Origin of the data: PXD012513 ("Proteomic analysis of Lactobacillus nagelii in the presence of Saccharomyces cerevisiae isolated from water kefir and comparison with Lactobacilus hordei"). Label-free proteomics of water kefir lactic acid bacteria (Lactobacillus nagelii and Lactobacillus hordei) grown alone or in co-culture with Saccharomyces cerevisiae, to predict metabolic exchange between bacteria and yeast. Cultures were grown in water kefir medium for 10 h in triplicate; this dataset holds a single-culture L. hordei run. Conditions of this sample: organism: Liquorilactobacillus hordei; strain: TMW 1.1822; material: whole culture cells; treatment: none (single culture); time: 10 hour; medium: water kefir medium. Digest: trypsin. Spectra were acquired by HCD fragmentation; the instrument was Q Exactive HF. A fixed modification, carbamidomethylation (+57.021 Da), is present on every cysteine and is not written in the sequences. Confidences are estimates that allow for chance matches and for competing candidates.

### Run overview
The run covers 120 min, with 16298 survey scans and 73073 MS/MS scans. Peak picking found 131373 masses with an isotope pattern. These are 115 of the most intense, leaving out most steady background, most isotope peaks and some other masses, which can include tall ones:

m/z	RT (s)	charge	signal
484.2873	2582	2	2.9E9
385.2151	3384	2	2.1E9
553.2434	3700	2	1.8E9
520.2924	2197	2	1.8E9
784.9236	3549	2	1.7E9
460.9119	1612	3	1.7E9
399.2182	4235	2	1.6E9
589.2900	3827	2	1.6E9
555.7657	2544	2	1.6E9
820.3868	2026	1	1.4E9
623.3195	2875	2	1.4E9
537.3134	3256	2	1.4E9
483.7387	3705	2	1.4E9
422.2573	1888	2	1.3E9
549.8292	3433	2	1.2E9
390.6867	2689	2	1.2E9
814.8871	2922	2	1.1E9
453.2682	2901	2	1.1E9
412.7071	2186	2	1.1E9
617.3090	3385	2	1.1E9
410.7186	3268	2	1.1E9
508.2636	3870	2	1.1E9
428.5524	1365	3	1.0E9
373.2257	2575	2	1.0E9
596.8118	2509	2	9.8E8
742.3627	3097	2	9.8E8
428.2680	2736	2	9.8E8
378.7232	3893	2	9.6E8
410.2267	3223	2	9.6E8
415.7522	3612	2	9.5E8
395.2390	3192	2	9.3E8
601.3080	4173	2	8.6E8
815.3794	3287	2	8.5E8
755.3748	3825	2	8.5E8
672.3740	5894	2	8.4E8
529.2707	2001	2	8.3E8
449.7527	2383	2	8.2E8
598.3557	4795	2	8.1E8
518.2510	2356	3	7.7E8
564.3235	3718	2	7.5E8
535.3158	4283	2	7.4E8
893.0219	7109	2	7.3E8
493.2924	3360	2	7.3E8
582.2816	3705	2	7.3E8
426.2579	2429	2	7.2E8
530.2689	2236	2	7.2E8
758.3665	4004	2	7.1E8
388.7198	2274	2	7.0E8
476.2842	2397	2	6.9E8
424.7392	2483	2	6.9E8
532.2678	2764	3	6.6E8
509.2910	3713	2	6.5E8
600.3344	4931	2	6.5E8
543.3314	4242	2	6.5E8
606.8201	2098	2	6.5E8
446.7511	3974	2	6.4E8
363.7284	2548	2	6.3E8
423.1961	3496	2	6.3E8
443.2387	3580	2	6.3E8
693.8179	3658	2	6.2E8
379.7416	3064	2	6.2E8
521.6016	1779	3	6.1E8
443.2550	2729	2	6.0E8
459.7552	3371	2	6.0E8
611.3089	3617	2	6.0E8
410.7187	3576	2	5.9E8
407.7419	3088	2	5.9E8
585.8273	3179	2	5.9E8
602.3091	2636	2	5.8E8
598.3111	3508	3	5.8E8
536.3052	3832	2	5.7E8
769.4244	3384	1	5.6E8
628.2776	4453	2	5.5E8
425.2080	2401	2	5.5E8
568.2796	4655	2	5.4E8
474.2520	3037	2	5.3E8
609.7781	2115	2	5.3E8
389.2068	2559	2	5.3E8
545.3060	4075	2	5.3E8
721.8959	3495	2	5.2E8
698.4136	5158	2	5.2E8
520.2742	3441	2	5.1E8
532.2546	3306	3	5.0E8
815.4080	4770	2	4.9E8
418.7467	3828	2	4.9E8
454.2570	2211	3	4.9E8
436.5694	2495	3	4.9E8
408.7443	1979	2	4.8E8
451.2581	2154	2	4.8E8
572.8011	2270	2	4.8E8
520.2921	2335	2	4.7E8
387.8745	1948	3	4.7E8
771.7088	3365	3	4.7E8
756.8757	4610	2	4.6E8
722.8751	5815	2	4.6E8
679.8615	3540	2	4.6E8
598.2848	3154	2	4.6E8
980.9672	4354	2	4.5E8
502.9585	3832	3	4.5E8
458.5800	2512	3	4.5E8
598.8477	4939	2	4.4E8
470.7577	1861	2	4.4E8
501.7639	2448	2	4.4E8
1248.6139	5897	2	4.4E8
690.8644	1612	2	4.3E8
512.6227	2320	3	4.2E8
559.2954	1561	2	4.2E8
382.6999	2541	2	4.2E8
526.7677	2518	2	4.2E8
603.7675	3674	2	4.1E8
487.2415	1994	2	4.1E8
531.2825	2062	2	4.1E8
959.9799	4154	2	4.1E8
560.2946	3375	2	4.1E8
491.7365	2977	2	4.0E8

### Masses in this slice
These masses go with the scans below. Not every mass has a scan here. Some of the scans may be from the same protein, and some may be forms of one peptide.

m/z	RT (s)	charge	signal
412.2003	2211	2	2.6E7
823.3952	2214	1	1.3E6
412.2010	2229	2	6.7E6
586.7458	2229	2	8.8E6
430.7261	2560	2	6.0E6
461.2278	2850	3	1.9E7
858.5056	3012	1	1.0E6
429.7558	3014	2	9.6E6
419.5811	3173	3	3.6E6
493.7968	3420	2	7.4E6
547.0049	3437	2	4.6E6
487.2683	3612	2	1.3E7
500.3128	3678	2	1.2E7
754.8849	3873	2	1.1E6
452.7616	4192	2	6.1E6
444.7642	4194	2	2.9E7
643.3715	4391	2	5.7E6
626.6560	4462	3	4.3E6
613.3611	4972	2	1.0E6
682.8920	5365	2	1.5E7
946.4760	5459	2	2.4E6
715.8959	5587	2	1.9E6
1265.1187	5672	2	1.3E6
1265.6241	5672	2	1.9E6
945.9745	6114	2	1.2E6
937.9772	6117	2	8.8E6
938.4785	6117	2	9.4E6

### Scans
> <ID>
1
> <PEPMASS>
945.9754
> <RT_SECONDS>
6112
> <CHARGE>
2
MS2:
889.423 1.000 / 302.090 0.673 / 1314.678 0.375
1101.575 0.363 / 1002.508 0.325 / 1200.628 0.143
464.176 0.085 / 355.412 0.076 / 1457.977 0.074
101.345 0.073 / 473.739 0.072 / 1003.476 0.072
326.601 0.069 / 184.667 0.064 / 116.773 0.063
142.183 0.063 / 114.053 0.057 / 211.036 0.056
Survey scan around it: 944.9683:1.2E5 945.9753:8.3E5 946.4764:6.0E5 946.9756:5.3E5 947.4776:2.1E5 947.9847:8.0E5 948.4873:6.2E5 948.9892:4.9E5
Best hit: ASASM[+15.9949]INVVIPYYGYAR 0.90
Protein: Ribose-phosphate pyrophosphokinase (prs, A0A3Q8CSB6, Liquorilactobacillus hordei)
Ions assigned: y7 at 889.423 | y8 at 1002.508 | y9 at 1101.575 | y10 at 1200.628 | y11 at 1314.678 | b5 at 464.176

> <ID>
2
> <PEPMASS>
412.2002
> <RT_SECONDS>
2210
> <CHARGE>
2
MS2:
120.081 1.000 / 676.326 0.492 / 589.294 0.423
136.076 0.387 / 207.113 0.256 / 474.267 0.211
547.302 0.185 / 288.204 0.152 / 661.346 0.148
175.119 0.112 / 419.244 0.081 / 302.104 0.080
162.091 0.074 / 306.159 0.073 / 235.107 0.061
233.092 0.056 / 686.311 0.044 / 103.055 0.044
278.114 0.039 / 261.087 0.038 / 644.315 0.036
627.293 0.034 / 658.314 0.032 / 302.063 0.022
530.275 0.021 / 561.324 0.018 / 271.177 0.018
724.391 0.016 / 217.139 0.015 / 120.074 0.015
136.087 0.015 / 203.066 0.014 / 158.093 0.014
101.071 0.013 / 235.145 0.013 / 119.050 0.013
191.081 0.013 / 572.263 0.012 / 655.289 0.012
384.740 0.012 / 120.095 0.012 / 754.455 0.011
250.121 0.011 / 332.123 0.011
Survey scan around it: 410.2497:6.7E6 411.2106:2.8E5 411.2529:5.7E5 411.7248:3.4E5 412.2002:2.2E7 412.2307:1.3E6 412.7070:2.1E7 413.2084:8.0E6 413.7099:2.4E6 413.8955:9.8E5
Best hit: FSDGEIR 0.99
Protein: Ribose-phosphate pyrophosphokinase (prs, A0A3Q8CSB6, Liquorilactobacillus hordei)
Ions assigned: y1 at 175.119 | y2 at 288.204 | y4 at 474.267 | y5 at 589.294 | y6 at 676.326 | b2 at 235.107 | y1-NH3 at 158.093 | y2-NH3 at 271.177 | y5-NH3 at 572.263 | y6-H2O at 658.314 | b3-H2O at 332.123 | a2 at 207.113 | int. SD at 203.066 | Imm-F at 120.081

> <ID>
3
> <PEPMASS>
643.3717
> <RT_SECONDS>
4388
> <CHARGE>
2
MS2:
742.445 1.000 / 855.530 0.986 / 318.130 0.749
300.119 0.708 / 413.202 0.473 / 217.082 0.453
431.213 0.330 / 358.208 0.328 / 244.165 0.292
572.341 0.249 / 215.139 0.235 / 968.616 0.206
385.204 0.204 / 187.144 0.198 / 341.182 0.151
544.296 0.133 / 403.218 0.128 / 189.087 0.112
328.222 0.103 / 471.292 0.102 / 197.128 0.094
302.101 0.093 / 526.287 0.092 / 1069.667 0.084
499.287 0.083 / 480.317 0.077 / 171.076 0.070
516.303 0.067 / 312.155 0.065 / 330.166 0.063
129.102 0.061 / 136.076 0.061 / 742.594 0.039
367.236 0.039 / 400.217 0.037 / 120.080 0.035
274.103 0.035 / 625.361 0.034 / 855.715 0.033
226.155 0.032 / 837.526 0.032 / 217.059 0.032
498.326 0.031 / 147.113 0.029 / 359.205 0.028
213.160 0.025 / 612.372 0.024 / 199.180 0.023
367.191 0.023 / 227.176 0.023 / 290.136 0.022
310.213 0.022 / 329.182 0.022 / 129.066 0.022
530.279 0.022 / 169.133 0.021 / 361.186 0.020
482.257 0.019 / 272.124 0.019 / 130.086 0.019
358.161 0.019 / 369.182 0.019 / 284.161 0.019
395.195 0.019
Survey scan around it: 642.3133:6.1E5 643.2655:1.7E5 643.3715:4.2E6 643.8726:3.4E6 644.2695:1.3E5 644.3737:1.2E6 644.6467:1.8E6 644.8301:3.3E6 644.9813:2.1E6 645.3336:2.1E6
Best hit: TDTIIVATINPK 0.99
Protein: LytR family transcriptional regulator (BSQ49_02715, A0A3Q8CBG1, Liquorilactobacillus hordei)
Ions assigned: y1 at 147.113 | y2 at 244.165 | y3 at 358.208 | y4 at 471.292 | y5 at 572.341 | y7 at 742.445 | y8 at 855.530 | y9 at 968.616 | y10 at 1069.667 | b2 at 217.082 | b3 at 318.130 | b4 at 431.213 | b5 at 544.296 | y1-H2O at 129.102 | y1-NH3 at 130.086 | y2-H2O at 226.155 | y3-NH3 at 341.182 | y8-H2O at 837.526 | b3-H2O at 300.119 | b4-H2O at 413.202 | b5-H2O at 526.287 | b6-H2O at 625.361 | a2 at 189.087 | a3 at 290.136 | a4 at 403.218 | a5 at 516.303 | int. TI-CO at 187.144 | int. TI-H2O at 197.128 | int. II-CO at 199.180 | int. IV at 213.160 | int. TI at 215.139 | int. II at 227.176 | int. TII-H2O at 310.213 | int. DTI-H2O at 312.155 | int. TII at 328.222 | int. TIN at 329.182 | int. DTI at 330.166 | int. ATIN at 400.217

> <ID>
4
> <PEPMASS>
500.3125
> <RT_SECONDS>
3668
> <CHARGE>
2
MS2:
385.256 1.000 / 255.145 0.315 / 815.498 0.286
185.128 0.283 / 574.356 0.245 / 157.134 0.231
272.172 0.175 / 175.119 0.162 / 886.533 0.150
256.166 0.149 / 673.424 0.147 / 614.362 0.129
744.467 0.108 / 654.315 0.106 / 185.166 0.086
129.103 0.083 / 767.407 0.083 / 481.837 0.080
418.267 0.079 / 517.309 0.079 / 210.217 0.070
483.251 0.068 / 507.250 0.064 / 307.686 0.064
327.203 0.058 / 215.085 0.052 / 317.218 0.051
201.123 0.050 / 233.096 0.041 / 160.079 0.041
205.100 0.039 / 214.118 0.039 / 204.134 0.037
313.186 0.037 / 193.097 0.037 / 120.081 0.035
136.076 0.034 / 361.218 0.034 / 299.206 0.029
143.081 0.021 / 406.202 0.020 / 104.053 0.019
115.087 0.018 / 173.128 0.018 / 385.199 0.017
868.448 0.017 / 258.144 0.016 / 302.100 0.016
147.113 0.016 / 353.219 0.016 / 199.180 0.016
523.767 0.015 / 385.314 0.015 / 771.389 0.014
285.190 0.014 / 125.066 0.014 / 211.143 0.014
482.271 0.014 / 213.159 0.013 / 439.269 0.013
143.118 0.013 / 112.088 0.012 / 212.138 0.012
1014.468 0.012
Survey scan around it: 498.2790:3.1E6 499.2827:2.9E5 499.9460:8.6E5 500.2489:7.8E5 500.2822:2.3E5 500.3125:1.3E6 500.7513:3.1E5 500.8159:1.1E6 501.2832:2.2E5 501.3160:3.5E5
Best hit: IAAAVGVTLGK 0.99
Protein: Ribose-phosphate pyrophosphokinase (prs, A0A3Q8CSB6, Liquorilactobacillus hordei)
Ions assigned: y1 at 147.113 | y2 at 204.134 | y3 at 317.218 | y4 at 418.267 | y6 at 574.356 | y7 at 673.424 | y8 at 744.467 | y9 at 815.498 | y10 at 886.533 | b2 at 185.128 | b3 at 256.166 | b4 at 327.203 | y1-H2O at 129.103 | y3-H2O at 299.206 | a2 at 157.134 | int. AAA at 214.118 | int. GVT at 258.144 | int. AAAV at 313.186
Likely also present: LVDDKAELPGVVSR (3+), giving y1 at 175.119 | b2 at 213.159 | y3 at 361.218 | y5 at 517.309 | y6 at 614.362 | b7 at 771.389

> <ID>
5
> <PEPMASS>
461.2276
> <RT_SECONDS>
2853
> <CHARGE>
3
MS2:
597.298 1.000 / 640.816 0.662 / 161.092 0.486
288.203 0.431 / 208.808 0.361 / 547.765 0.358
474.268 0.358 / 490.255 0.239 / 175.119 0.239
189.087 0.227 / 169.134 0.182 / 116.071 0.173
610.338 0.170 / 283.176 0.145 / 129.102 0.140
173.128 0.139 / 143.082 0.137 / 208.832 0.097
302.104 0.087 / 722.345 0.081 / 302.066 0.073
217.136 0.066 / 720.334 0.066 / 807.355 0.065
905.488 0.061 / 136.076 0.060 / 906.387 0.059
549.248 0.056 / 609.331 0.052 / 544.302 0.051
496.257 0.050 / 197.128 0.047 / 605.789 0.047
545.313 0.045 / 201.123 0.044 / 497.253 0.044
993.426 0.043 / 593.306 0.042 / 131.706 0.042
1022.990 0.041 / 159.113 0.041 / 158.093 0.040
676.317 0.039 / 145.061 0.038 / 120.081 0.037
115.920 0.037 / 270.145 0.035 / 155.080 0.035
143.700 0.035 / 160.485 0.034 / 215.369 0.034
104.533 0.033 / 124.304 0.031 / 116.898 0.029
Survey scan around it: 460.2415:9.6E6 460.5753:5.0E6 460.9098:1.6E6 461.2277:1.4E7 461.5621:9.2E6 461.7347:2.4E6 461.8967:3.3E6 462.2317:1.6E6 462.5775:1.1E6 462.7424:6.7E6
Against scan 2, this peptide measures about 558.28 Da heavier. Recurring here: that scan's y1, y2, y4 and y6.
Best hit: TSVDRFSDGEIR 0.99
Protein: Ribose-phosphate pyrophosphokinase (prs, A0A3Q8CSB6, Liquorilactobacillus hordei)
Ions assigned: y1 at 175.119 | y2 at 288.203 | y4 at 474.268 | y6 at 676.317 | y8²⁺ at 490.255 | y9²⁺ at 547.765 | y10²⁺ at 597.298 | y11²⁺ at 640.816 | b2 at 189.087 | y1-NH3 at 158.093 | b3-H2O at 270.145 | a2 at 161.092 | Imm-F at 120.081

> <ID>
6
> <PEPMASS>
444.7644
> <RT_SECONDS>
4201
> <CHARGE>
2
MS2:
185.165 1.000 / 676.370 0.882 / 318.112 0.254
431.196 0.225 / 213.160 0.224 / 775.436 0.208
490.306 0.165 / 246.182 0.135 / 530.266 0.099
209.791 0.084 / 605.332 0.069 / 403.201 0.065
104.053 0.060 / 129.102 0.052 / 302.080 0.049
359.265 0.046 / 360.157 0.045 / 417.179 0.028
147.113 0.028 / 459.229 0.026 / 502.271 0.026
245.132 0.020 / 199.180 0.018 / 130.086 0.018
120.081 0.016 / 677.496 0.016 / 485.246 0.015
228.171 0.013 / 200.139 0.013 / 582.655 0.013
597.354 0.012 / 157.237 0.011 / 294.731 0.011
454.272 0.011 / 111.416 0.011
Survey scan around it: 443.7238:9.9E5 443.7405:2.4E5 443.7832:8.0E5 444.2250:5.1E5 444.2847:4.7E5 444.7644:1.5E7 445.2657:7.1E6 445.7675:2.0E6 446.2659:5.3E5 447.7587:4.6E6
Best hit: LVADMLVK 0.65; LVADMIVK 0.35
The I/L forms fit the peaks equally well.
Protein: Ribose-phosphate pyrophosphokinase (prs, A0A3Q8CSB6, Liquorilactobacillus hordei)
Ions assigned for the first candidate: y1 at 147.113 | y2 at 246.182 | y3 at 359.265 | y4 at 490.306 | y5 at 605.332 | y6 at 676.370 | y7 at 775.436 | b2 at 213.160 | b5 at 530.266 | y1-H2O at 129.102 | y1-NH3 at 130.086 | y2-H2O at 228.171 | a2 at 185.165 | a5 at 502.271 | int. ML at 245.132 | int. ADM at 318.112 | int. DML at 360.157 | int. VADM at 417.179 | int. ADML at 431.196 | int. DMLV at 459.229 | Imm-M at 104.053

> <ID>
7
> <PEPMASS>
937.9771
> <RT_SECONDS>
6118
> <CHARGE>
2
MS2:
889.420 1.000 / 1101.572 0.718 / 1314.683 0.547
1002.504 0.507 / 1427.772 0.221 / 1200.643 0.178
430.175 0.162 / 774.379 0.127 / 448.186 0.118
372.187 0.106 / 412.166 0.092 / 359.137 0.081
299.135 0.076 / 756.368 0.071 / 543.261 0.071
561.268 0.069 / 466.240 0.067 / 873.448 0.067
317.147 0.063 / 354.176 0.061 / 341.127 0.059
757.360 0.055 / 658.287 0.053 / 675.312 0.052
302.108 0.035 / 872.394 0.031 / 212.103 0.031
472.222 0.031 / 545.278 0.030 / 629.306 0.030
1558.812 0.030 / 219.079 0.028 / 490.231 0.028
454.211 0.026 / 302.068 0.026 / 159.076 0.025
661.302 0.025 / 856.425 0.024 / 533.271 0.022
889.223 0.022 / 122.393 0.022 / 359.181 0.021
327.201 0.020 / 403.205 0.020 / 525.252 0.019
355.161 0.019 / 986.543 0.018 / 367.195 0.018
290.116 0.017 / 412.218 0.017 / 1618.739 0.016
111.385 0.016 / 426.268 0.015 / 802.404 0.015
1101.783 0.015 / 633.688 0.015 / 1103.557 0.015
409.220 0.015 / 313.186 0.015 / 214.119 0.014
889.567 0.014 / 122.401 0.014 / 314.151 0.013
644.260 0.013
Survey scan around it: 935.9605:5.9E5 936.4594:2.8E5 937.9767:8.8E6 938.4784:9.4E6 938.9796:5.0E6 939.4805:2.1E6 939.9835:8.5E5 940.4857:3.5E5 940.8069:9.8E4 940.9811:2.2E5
Compared with scan 1, this peptide measures about 16.00 Da lighter. The peaks in common include scan 1's y7, y8, y9, y10 and y11. Shifted by that mass: that scan's b5 to 448.186.
Best hit: ASASMINVVIPYYGYAR 0.99
Protein: Ribose-phosphate pyrophosphokinase (prs, A0A3Q8CSB6, Liquorilactobacillus hordei)
Ions assigned: y3 at 409.220 | y4 at 466.240 | y5 at 629.306 | y7 at 889.420 | y8 at 1002.504 | y9 at 1101.572 | y10 at 1200.643 | y11 at 1314.683 | y12 at 1427.772 | y13 at 1558.812 | b2 at 159.076 | b4 at 317.147 | b5 at 448.186 | b6 at 561.268 | b7 at 675.312 | b8 at 774.379 | b9 at 873.448 | b10 at 986.543 | y7-NH3 at 872.394 | b3-H2O at 212.103 | b4-H2O at 299.135 | b5-H2O at 430.175 | b6-H2O at 543.261 | b7-NH3 at 658.287 | b8-H2O at 756.368 | b8-NH3 at 757.360 | b9-NH3 at 856.425 | int. NV at 214.119 | int. SM at 219.079 | int. ASM at 290.116 | int. NVV at 313.186 | int. INV at 327.201

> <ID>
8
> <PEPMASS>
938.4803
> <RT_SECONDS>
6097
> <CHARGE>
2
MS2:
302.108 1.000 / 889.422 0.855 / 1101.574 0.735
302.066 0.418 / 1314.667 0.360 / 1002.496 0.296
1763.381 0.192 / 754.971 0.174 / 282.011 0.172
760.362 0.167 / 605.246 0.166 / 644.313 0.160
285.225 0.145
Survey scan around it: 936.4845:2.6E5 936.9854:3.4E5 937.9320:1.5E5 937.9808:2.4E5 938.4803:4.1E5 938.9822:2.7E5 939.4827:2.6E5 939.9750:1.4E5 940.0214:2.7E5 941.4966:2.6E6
Best hit: ASASMINVVIPYYGYAR selected as M+1 0.90
Protein: Ribose-phosphate pyrophosphokinase (prs, A0A3Q8CSB6, Liquorilactobacillus hordei)
Ions assigned: y7 at 889.422 | y8 at 1002.496 | y9 at 1101.574 | y11 at 1314.667

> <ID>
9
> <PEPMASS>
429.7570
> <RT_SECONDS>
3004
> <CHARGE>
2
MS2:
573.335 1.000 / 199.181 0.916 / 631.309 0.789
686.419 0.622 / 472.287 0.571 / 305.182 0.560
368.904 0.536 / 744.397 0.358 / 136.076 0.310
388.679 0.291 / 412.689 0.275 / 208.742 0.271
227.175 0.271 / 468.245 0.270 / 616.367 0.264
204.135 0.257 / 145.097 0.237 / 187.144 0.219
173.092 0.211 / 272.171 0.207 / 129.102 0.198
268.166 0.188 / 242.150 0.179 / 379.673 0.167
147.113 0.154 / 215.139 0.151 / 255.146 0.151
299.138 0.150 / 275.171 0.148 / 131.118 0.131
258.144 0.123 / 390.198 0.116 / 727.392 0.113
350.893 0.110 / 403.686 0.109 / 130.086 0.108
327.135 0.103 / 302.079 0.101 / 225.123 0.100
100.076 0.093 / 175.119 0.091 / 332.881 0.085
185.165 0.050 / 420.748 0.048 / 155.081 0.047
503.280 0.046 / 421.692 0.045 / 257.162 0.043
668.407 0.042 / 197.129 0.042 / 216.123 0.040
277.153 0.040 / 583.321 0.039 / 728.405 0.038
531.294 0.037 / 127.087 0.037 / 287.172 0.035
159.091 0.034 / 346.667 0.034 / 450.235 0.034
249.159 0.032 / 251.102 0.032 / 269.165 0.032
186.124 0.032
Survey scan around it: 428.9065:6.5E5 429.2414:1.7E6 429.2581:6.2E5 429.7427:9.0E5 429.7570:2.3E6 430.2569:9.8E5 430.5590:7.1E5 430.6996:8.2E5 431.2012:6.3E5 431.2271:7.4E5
Best hit: ATLTSIPR 0.99
Protein: LytR family transcriptional regulator (BSQ49_02715, A0A3Q8CBG1, Liquorilactobacillus hordei)
Ions assigned: y1 at 175.119 | y2 at 272.171 | y4 at 472.287 | y5 at 573.335 | y5²⁺ at 287.172 | y6 at 686.419 | b2 at 173.092 | y2-NH3 at 255.146 | y6-H2O at 668.407 | b2-H2O at 155.081 | b3-H2O at 268.166 | a2 at 145.097 | prec-H2O²⁺ at 420.748
Likely also present: ILYYTGK (2+), giving y1 at 147.113 | y2 at 204.135 | b2 at 227.175 | y3 at 305.182 | y4 at 468.245 | y5 at 631.309 | y6 at 744.397

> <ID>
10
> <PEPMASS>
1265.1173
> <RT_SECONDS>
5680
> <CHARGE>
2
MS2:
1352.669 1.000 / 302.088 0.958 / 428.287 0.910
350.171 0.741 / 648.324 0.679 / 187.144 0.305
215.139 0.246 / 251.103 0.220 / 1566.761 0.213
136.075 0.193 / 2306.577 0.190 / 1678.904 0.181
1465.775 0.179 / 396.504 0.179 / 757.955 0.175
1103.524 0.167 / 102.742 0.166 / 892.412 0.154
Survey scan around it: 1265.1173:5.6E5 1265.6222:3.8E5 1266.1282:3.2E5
Best hit: SYVLQGEDATIGGLSYQVATAEEK 0.90
Protein: LytR family transcriptional regulator (BSQ49_02715, A0A3Q8CBG1, Liquorilactobacillus hordei)
Ions assigned: y13 at 1352.669 | y14 at 1465.775 | b2 at 251.103 | b3 at 350.171 | b6 at 648.324 | b8 at 892.412 | int. TI-CO at 187.144 | int. TI at 215.139 | Imm-Y at 136.075

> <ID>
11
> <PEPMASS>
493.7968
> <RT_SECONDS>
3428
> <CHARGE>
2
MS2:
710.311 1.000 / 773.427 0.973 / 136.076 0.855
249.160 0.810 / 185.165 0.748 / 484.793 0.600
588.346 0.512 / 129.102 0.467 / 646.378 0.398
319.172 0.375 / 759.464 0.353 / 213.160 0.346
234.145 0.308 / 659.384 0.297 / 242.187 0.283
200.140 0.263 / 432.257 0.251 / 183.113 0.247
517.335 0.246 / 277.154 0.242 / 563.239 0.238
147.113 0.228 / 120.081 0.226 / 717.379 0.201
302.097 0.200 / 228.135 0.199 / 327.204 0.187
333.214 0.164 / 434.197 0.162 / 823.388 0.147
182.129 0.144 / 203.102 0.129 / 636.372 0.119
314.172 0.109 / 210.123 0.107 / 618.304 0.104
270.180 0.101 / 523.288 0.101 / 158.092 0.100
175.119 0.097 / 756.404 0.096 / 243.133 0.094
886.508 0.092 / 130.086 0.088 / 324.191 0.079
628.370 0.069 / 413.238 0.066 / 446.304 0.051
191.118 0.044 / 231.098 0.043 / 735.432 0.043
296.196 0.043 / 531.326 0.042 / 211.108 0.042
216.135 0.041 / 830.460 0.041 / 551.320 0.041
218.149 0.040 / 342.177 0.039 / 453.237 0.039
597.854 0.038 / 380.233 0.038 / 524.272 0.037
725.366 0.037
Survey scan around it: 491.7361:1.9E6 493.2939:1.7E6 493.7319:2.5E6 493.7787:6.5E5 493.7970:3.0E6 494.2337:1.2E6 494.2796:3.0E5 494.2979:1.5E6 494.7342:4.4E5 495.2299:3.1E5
Best hit: QVIEAIVSK 0.99
Protein: LytR family transcriptional regulator (BSQ49_02715, A0A3Q8CBG1, Liquorilactobacillus hordei)
Ions assigned: y1 at 147.113 | y2 at 234.145 | y3 at 333.214 | y4 at 446.304 | y5 at 517.335 | y6 at 646.378 | y7 at 759.464 | y7²⁺ at 380.233 | b2 at 228.135 | y1-H2O at 129.102 | y1-NH3 at 130.086 | y2-H2O at 216.135 | y6-H2O at 628.370 | b2-H2O at 210.123 | b2-NH3 at 211.108 | b3-NH3 at 324.191 | b4-NH3 at 453.237 | b5-H2O at 523.288 | b5-NH3 at 524.272 | b6-H2O at 636.372 | b7-H2O at 735.432 | a2 at 200.140 | prec-H2O²⁺ at 484.793 | int. IEA at 314.172 | int. VIEA at 413.238
Likely also present: VLNAGVLGSR (2+), giving y1 at 175.119 | b2 at 213.160 | y3 at 319.172 | b3 at 327.204 | y4 at 432.257 | y5 at 531.326 | y6 at 588.346 | y7 at 659.384 | y8 at 773.427 | y9 at 886.508

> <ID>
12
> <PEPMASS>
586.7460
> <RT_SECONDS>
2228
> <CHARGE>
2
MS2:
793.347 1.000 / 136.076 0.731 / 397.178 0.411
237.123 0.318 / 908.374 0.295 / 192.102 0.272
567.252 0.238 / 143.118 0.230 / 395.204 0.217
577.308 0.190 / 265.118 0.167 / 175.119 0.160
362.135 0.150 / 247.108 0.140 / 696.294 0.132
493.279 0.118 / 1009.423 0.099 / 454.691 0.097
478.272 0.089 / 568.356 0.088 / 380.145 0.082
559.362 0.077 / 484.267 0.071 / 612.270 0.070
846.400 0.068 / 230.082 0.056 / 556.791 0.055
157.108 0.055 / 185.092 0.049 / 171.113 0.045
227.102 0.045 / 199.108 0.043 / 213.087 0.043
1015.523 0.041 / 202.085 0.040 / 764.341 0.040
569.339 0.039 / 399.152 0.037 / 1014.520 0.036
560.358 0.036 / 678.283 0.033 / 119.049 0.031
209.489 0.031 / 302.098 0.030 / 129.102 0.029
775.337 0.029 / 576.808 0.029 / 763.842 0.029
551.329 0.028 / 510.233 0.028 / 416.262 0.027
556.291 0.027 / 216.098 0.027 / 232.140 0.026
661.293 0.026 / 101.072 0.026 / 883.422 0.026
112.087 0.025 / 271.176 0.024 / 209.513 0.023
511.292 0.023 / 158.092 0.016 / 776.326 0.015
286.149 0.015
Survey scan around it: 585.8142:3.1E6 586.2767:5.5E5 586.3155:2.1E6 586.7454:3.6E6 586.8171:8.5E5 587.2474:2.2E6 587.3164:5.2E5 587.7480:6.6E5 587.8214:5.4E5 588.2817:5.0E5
Best hit: YTDPEGDYGR 0.99
Protein: LytR family transcriptional regulator (BSQ49_02715, A0A3Q8CBG1, Liquorilactobacillus hordei)
Ions assigned: y1 at 175.119 | y2 at 232.140 | y3 at 395.204 | y4 at 510.233 | y5 at 567.252 | y6 at 696.294 | y7 at 793.347 | y7²⁺ at 397.178 | y8 at 908.374 | y8²⁺ at 454.691 | y9 at 1009.423 | b2 at 265.118 | b3 at 380.145 | y1-H2O at 157.108 | y1-NH3 at 158.092 | y6-H2O at 678.283 | y7-H2O at 775.337 | y7-NH3 at 776.326 | b2-H2O at 247.108 | b3-H2O at 362.135 | a2 at 237.123 | int. DP-CO at 185.092 | int. PE-CO at 199.108 | int. DP at 213.087 | int. PE at 227.102 | int. EGD at 302.098 | int. DPEG at 399.152 | Imm-R-NH3 at 112.087 | Imm-Y at 136.076

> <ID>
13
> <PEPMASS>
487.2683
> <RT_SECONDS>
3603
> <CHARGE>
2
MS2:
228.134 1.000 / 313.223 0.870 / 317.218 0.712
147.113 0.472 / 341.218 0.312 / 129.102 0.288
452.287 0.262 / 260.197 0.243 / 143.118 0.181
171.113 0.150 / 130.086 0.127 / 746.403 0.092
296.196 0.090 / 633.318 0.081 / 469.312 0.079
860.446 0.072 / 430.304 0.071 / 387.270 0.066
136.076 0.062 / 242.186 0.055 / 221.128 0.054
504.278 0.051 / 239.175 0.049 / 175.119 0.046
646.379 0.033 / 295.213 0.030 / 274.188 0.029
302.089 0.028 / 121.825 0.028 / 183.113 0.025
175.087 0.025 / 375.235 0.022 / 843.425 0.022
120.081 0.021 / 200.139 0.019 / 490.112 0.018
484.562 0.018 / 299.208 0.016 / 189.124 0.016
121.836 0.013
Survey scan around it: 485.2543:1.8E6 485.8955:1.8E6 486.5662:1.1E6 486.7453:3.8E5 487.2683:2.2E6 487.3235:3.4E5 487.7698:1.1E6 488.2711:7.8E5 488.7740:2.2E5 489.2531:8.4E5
Best hit: INIEESIR 0.95; INLEESIR 0.05
The I/L forms fit the peaks equally well.
Protein: Ribose-phosphate pyrophosphokinase (prs, A0A3Q8CSB6, Liquorilactobacillus hordei)
Ions assigned for the first candidate: y1 at 175.119 | y3 at 375.235 | y4 at 504.278 | y5 at 633.318 | y6 at 746.403 | y7 at 860.446 | b2 at 228.134 | b3 at 341.218 | y7-NH3 at 843.425 | a2 at 200.139 | a3 at 313.223

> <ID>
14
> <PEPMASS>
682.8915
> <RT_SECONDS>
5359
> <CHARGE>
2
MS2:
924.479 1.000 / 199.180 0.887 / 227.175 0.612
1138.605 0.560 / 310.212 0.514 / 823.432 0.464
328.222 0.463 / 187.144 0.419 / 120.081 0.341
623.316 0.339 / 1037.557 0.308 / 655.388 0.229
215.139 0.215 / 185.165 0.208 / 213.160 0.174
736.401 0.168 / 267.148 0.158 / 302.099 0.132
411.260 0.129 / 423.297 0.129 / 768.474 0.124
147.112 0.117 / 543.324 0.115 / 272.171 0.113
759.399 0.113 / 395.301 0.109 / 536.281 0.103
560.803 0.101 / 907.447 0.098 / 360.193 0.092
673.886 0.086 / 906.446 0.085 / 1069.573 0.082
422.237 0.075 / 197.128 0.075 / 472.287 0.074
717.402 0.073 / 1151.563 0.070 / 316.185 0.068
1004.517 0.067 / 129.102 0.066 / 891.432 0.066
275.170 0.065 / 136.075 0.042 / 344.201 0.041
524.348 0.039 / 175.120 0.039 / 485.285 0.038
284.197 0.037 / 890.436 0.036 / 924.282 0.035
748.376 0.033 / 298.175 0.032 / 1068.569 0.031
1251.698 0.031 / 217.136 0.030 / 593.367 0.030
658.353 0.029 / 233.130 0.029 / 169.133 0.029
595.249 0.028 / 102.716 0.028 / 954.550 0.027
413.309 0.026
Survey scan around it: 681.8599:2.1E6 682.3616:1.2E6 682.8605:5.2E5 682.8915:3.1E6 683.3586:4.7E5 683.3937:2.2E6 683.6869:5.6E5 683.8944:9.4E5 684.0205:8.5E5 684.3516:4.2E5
Best hit: LLTITSISNFQK 0.99
Protein: LytR family transcriptional regulator (BSQ49_02715, A0A3Q8CBG1, Liquorilactobacillus hordei)
Ions assigned: y1 at 147.112 | y2 at 275.170 | y3 at 422.237 | y4 at 536.281 | y5 at 623.316 | y6 at 736.401 | y7 at 823.432 | y8 at 924.479 | y9 at 1037.557 | y10 at 1138.605 | y11 at 1251.698 | b2 at 227.175 | b3 at 328.222 | y1-H2O at 129.102 | y6-NH3²⁺ at 360.193 | y8-NH3 at 907.447 | y10-H2O²⁺ at 560.803 | b3-H2O at 310.212 | b4-H2O at 423.297 | b5-H2O at 524.348 | a2 at 199.180 | prec-H2O²⁺ at 673.886 | int. LT-CO at 187.144 | int. LT-H2O at 197.128 | int. LT at 215.139 | int. TIT-H2O at 298.175 | int. TIT at 316.185 | Imm-F at 120.081

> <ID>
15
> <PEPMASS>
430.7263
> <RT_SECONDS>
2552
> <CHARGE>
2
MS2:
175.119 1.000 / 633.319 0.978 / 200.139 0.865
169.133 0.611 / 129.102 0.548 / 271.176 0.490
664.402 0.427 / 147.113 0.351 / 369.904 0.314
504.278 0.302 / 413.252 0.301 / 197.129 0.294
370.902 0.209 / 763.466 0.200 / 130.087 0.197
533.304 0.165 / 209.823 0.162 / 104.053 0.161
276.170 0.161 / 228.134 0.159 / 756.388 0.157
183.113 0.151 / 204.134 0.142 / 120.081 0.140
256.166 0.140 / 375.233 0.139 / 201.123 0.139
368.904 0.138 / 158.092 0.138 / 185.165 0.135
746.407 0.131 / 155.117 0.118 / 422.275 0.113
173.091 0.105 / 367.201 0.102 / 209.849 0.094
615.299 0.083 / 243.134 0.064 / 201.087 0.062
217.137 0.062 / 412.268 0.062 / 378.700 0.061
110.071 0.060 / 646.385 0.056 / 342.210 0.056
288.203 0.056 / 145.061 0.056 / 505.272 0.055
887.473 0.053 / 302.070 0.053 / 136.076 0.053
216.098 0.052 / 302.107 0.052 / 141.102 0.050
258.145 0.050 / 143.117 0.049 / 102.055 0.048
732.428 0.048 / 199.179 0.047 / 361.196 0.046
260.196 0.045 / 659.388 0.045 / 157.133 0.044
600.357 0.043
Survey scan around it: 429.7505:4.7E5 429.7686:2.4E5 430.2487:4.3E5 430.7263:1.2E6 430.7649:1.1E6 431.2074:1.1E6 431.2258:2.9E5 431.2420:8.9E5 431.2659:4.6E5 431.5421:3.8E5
Relative to scan 13, this peptide measures about 113.08 Da lighter. The peaks in common include scan 13's y1, y3, y4, y5 and y6. Shifted by that mass: that scan's b3 to 228.134 (b2 here).
Best hit: NIEESIR 0.75; NIEESLR 0.15
The I/L forms fit the peaks equally well.
Protein: Ribose-phosphate pyrophosphokinase (prs, A0A3Q8CSB6, Liquorilactobacillus hordei)
Ions assigned for the first candidate: y1 at 175.119 | y2 at 288.203 | y3 at 375.233 | y4 at 504.278 | y5 at 633.319 | y6 at 746.407 | b2 at 228.134 | y1-NH3 at 158.092 | y2-NH3 at 271.176 | a2 at 200.139 | Imm-E at 102.055

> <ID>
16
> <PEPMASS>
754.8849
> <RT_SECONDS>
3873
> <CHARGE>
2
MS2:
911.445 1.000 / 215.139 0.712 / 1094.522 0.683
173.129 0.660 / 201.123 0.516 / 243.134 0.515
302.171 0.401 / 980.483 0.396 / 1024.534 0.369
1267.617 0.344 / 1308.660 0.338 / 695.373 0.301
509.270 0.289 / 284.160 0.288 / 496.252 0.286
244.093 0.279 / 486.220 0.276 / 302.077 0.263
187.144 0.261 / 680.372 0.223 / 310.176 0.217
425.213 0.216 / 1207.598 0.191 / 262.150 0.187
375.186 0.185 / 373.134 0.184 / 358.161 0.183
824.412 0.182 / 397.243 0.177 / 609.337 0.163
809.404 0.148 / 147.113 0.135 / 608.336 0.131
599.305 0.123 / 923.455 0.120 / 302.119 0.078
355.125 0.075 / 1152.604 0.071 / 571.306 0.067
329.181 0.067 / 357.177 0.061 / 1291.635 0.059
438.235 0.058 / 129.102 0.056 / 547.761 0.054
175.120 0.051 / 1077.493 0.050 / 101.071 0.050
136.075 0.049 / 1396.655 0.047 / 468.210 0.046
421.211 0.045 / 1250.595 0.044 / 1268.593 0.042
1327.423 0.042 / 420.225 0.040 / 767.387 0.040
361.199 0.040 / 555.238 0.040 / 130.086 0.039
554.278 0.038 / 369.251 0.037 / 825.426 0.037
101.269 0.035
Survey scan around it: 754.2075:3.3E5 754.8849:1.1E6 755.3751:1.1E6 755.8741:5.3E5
Best hit: TVTLNGNEALAYSR 0.99
Protein: LytR family transcriptional regulator (BSQ49_02715, A0A3Q8CBG1, Liquorilactobacillus hordei)
Ions assigned: y1 at 175.120 | y2 at 262.150 | y3 at 425.213 | y4 at 496.252 | y5 at 609.337 | y6 at 680.372 | y7 at 809.404 | y8 at 923.455 | y9 at 980.483 | y10 at 1094.522 | y10²⁺ at 547.761 | y11 at 1207.598 | y12 at 1308.660 | b2 at 201.123 | b3 at 302.171 | y10-NH3 at 1077.493 | y12-NH3 at 1291.635 | y13-H2O²⁺ at 695.373 | b3-H2O at 284.160 | b4-H2O at 397.243 | a2 at 173.129 | int. TL-CO at 187.144 | int. TL at 215.139 | int. NE at 244.093 | int. TLN at 329.181 | Imm-Y at 136.075
Likely also present: IEDQLSESVAQYK (2+), giving y1 at 147.113 | b2 at 243.134 | y2 at 310.176 | b3 at 358.161 | y3 at 438.235 | b4 at 486.220 | y4 at 509.270 | b5 at 599.305 | y5 at 608.336 | y7 at 824.412 | y8 at 911.445 | y9 at 1024.534 | y11 at 1267.617 | y12 at 1396.655

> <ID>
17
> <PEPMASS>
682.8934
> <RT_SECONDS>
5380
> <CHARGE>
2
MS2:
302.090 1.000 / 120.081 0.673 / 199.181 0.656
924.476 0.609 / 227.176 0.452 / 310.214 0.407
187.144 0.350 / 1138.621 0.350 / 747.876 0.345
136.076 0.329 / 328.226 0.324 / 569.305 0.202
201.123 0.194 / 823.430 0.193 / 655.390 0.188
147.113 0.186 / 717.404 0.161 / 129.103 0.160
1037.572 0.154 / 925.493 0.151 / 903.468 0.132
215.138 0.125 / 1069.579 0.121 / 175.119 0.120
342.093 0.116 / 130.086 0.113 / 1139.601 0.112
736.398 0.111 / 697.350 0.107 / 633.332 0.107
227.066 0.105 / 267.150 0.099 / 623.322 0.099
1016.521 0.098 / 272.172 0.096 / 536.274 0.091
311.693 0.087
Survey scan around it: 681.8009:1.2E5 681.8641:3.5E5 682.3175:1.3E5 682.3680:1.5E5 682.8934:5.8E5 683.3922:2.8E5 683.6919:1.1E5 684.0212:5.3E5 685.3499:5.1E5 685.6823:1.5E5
Same precursor as scan 14 and at about the same time. Shared peaks include scan 14's y1, y4, y5, y6, y7, y8, y9 and y10.
Best hit: LLTITSISNFQK 0.99
Protein: LytR family transcriptional regulator (BSQ49_02715, A0A3Q8CBG1, Liquorilactobacillus hordei)
Ions assigned: y1 at 147.113 | y4 at 536.274 | y5 at 623.322 | y6 at 736.398 | y7 at 823.430 | y8 at 924.476 | y9 at 1037.572 | y10 at 1138.621 | b2 at 227.176 | b3 at 328.226 | y1-H2O at 129.103 | y1-NH3 at 130.086 | b3-H2O at 310.214 | a2 at 199.181 | int. LT-CO at 187.144 | int. SI at 201.123 | int. LT at 215.138 | Imm-F at 120.081

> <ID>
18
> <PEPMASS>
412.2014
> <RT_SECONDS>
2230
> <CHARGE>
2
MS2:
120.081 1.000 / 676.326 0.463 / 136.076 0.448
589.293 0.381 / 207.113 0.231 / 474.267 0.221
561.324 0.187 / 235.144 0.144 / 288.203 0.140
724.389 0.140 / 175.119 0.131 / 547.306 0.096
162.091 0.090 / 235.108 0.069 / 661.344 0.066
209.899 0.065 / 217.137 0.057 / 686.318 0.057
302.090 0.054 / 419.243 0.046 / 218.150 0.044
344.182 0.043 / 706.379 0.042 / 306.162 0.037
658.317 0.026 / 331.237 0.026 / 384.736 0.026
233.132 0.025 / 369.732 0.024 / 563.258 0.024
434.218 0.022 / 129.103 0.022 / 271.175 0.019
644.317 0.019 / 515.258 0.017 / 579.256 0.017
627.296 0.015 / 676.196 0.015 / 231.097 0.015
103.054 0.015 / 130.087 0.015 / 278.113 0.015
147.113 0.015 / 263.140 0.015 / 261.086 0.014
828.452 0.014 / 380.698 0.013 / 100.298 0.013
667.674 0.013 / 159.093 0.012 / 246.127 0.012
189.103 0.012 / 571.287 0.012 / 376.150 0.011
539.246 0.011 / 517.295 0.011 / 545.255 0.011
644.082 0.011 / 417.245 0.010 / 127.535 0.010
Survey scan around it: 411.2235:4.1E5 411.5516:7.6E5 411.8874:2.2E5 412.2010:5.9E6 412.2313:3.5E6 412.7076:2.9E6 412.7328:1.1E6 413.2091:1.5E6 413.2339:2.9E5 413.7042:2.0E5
The same precursor as scan 2 and at about the same time. Shared peaks include scan 2's b2, y1, y2, y4, y5 and y6.
Best hit: FSDGEIR 0.99
Protein: Ribose-phosphate pyrophosphokinase (prs, A0A3Q8CSB6, Liquorilactobacillus hordei)
Ions assigned: y1 at 175.119 | y2 at 288.203 | y3 at 417.245 | y4 at 474.267 | y5 at 589.293 | y6 at 676.326 | b2 at 235.108 | y2-NH3 at 271.175 | y5-H2O at 571.287 | y6-H2O at 658.317 | a2 at 207.113 | Imm-F at 120.081

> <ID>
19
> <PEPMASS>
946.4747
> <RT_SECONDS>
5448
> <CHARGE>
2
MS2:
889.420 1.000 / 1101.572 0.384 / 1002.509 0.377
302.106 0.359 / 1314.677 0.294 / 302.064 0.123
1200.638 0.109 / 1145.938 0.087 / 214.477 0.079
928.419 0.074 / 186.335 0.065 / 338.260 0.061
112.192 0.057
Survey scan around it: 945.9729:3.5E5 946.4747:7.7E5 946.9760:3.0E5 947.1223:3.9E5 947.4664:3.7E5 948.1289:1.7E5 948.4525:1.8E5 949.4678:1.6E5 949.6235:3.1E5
Best hit: ASASM[+15.9949]INVVIPYYGYAR selected as M+1 0.90
Protein: Ribose-phosphate pyrophosphokinase (prs, A0A3Q8CSB6, Liquorilactobacillus hordei)
Ions assigned: y7 at 889.420 | y8 at 1002.509 | y9 at 1101.572 | y10 at 1200.638 | y11 at 1314.677

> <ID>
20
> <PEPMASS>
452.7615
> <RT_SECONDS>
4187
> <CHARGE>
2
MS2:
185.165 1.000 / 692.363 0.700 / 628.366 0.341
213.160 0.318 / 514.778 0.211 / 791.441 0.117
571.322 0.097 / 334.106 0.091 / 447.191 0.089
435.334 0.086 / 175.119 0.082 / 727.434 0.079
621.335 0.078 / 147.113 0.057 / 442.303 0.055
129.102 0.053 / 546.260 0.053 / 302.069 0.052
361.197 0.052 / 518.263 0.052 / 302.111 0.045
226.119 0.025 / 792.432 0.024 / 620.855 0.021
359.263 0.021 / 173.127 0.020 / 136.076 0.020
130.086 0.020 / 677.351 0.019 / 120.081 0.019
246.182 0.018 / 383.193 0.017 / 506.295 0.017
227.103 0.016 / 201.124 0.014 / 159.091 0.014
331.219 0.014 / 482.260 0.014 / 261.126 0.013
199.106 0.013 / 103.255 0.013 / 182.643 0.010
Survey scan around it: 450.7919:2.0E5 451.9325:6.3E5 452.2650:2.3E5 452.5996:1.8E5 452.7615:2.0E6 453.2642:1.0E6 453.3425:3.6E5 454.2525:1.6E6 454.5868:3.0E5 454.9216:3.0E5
Best hit: LVADM[+15.9949]LVK 0.65; LVADM[+15.9949]IVK 0.35
The I/L forms fit the peaks equally well.
Protein: Ribose-phosphate pyrophosphokinase (prs, A0A3Q8CSB6, Liquorilactobacillus hordei)
Ions assigned for the first candidate: y1 at 147.113 | y2 at 246.182 | y3 at 359.263 | y4 at 506.295 | y5 at 621.335 | y6 at 692.363 | y7 at 791.441 | b2 at 213.160 | b5 at 546.260 | y1-H2O at 129.102 | y1-NH3 at 130.086 | y4-CH4SO at 442.303 | y6-CH4SO at 628.366 | y7-CH4SO at 727.434 | b5-CH4SO at 482.260 | a2 at 185.165 | a5 at 518.263 | int. M[+15.9949]L at 261.126 | int. ADM[+15.9949] at 334.106 | int. ADM[+15.9949]L at 447.191

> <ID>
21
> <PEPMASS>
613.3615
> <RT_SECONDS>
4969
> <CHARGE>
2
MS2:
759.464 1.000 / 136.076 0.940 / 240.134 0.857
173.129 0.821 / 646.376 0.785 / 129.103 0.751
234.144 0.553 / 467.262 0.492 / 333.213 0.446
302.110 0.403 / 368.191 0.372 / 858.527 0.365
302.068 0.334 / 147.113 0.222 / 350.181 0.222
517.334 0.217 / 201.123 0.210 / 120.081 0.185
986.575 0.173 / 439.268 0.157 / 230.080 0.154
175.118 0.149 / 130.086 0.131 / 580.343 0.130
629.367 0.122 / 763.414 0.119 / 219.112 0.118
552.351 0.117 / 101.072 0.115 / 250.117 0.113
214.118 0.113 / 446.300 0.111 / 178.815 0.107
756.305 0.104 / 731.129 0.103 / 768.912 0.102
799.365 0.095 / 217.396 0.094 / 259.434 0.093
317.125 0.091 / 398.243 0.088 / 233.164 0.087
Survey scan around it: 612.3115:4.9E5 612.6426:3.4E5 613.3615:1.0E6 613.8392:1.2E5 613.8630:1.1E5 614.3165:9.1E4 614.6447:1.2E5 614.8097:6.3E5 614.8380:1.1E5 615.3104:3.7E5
Relative to scan 11, this peptide measures about 239.13 Da heavier. The peaks in common include that scan's y1, y2, y3, y4, y5, y6 and y7. Shifted by that mass: scan 11's b2 to 467.262 (b4 here).
Best hit: [-17.0265]-QKQVIEAIVSK 0.99
Protein: LytR family transcriptional regulator (BSQ49_02715, A0A3Q8CBG1, Liquorilactobacillus hordei)
Ions assigned: y1 at 147.113 | y2 at 234.144 | y3 at 333.213 | y4 at 446.300 | y5 at 517.334 | y6 at 646.376 | y7 at 759.464 | y8 at 858.527 | y9 at 986.575 | b2 at 240.134 | b3 at 368.191 | b4 at 467.262 | b5 at 580.343 | y1-H2O at 129.103 | y1-NH3 at 130.086 | b3-H2O at 350.181 | a4 at 439.268 | a5 at 552.351 | Imm-Q at 101.072

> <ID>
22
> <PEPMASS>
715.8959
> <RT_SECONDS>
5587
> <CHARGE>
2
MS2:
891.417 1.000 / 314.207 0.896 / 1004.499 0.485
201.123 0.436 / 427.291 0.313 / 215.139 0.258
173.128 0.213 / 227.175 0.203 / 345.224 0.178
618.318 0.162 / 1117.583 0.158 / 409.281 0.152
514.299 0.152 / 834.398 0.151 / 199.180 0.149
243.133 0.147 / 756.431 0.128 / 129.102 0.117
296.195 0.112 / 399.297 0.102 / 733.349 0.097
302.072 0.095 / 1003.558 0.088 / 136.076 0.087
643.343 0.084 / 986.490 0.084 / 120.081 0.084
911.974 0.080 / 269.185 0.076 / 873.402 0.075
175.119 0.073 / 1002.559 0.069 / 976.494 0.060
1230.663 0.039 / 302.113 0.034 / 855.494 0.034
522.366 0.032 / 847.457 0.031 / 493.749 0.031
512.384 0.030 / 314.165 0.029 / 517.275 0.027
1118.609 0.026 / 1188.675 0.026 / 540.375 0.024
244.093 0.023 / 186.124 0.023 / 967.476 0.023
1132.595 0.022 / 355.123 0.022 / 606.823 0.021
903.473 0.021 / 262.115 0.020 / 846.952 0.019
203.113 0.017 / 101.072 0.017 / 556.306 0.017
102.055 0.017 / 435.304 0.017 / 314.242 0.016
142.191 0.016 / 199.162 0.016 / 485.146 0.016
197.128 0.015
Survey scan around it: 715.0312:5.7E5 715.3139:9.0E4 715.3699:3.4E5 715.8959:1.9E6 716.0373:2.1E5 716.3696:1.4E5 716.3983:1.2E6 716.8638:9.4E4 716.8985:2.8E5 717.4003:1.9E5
Best hit: SILLLGTDTGDLGR 0.99
Protein: LytR family transcriptional regulator (BSQ49_02715, A0A3Q8CBG1, Liquorilactobacillus hordei)
Ions assigned: y1 at 175.119 | y3 at 345.224 | y5 at 517.275 | y6 at 618.318 | y7 at 733.349 | y8 at 834.398 | y9 at 891.417 | y10 at 1004.499 | y11 at 1117.583 | y12 at 1230.663 | b2 at 201.123 | b3 at 314.207 | b4 at 427.291 | b5 at 540.375 | y9-H2O at 873.402 | y10-H2O at 986.490 | y10-H2O²⁺ at 493.749 | b3-H2O at 296.195 | b4-H2O at 409.281 | b5-H2O at 522.366 | a2 at 173.128 | a4 at 399.297 | a5 at 512.384 | int. IL-CO at 199.180 | int. IL at 227.175

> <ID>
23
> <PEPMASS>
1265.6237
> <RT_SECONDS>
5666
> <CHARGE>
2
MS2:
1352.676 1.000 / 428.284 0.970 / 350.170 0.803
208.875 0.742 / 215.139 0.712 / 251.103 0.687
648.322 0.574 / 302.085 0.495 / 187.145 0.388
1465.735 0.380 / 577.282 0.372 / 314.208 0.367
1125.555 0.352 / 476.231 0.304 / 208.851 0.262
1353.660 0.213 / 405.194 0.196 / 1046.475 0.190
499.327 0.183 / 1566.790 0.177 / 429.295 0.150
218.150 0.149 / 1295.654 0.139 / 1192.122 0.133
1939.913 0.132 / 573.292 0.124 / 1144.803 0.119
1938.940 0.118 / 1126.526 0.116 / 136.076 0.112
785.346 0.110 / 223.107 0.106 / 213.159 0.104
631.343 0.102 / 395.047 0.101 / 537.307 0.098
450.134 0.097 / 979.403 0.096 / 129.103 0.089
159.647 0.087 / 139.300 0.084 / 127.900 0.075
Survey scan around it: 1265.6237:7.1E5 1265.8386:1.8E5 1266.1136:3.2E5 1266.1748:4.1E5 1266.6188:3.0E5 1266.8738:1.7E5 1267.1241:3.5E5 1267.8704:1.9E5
Best hit: SYVLQGEDATIGGLSYQVATAEEK selected as M+1 0.99
Protein: LytR family transcriptional regulator (BSQ49_02715, A0A3Q8CBG1, Liquorilactobacillus hordei)
Ions assigned: y3 at 405.194 | y4 at 476.231 | y5 at 577.282 | y6 at 648.322 | y10 at 1125.555 | y12 at 1295.654 | y13 at 1352.676 | y14 at 1465.735 | y15 at 1566.790 | y19 at 1938.940 | b2 at 251.103 | b3 at 350.170 | y1-H2O at 129.103 | b5-H2O at 573.292 | b10-H2O at 1046.475 | a2 at 223.107 | int. TI-CO at 187.145 | int. VL at 213.159 | int. TI at 215.139 | Imm-Y at 136.076

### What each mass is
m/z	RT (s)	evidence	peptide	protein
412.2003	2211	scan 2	FSDGEIR	prs
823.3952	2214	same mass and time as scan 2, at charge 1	FSDGEIR	prs
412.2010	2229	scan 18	FSDGEIR	prs
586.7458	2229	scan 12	YTDPEGDYGR	LytR family transcriptional regulator (A0A3Q8CBG1)
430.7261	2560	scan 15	NIEESIR (I or L uncertain)	prs
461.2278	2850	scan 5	TSVDRFSDGEIR	prs
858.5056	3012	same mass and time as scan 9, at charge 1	ATLTSIPR	LytR family transcriptional regulator (A0A3Q8CBG1)
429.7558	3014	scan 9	ATLTSIPR	LytR family transcriptional regulator (A0A3Q8CBG1)
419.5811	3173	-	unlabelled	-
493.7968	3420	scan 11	QVIEAIVSK	LytR family transcriptional regulator (A0A3Q8CBG1)
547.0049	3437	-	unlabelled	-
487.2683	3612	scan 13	INIEESIR	prs
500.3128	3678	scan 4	IAAAVGVTLGK	prs
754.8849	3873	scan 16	TVTLNGNEALAYSR	LytR family transcriptional regulator (A0A3Q8CBG1)
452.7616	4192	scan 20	LVADM[+15.9949]LVK (I or L uncertain)	prs
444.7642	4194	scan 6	LVADMLVK (I or L uncertain)	prs
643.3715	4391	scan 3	TDTIIVATINPK	LytR family transcriptional regulator (A0A3Q8CBG1)
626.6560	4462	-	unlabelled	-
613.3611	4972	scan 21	[-17.0265]-QKQVIEAIVSK	LytR family transcriptional regulator (A0A3Q8CBG1)
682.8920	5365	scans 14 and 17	LLTITSISNFQK	LytR family transcriptional regulator (A0A3Q8CBG1)
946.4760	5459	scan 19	ASASM[+15.9949]INVVIPYYGYAR selected as M+1	prs
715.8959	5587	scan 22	SILLLGTDTGDLGR	LytR family transcriptional regulator (A0A3Q8CBG1)
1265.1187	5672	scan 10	SYVLQGEDATIGGLSYQVATAEEK	LytR family transcriptional regulator (A0A3Q8CBG1)
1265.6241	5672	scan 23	SYVLQGEDATIGGLSYQVATAEEK selected as M+1	LytR family transcriptional regulator (A0A3Q8CBG1)
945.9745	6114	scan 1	ASASM[+15.9949]INVVIPYYGYAR	prs
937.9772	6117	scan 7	ASASMINVVIPYYGYAR	prs
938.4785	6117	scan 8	ASASMINVVIPYYGYAR selected as M+1	prs

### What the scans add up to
- Scans 1, 2, 4, 5, 6, 7, 8, 13, 15, 18, 19 and 20: 7 peptides of Ribose-phosphate pyrophosphokinase (prs, A0A3Q8CSB6, Liquorilactobacillus hordei). These scans cover residues 25-55, 86-102 and 117-124 of its 324 residues.
- Scans 3, 9, 10, 11, 12, 14, 16, 17, 21, 22 and 23: 9 peptides of LytR family transcriptional regulator (BSQ49_02715, A0A3Q8CBG1, Liquorilactobacillus hordei). These scans cover residues 91-104, 110-121, 125-132, 213-226, 229-238, 242-264 and 298-321 of its 390 residues.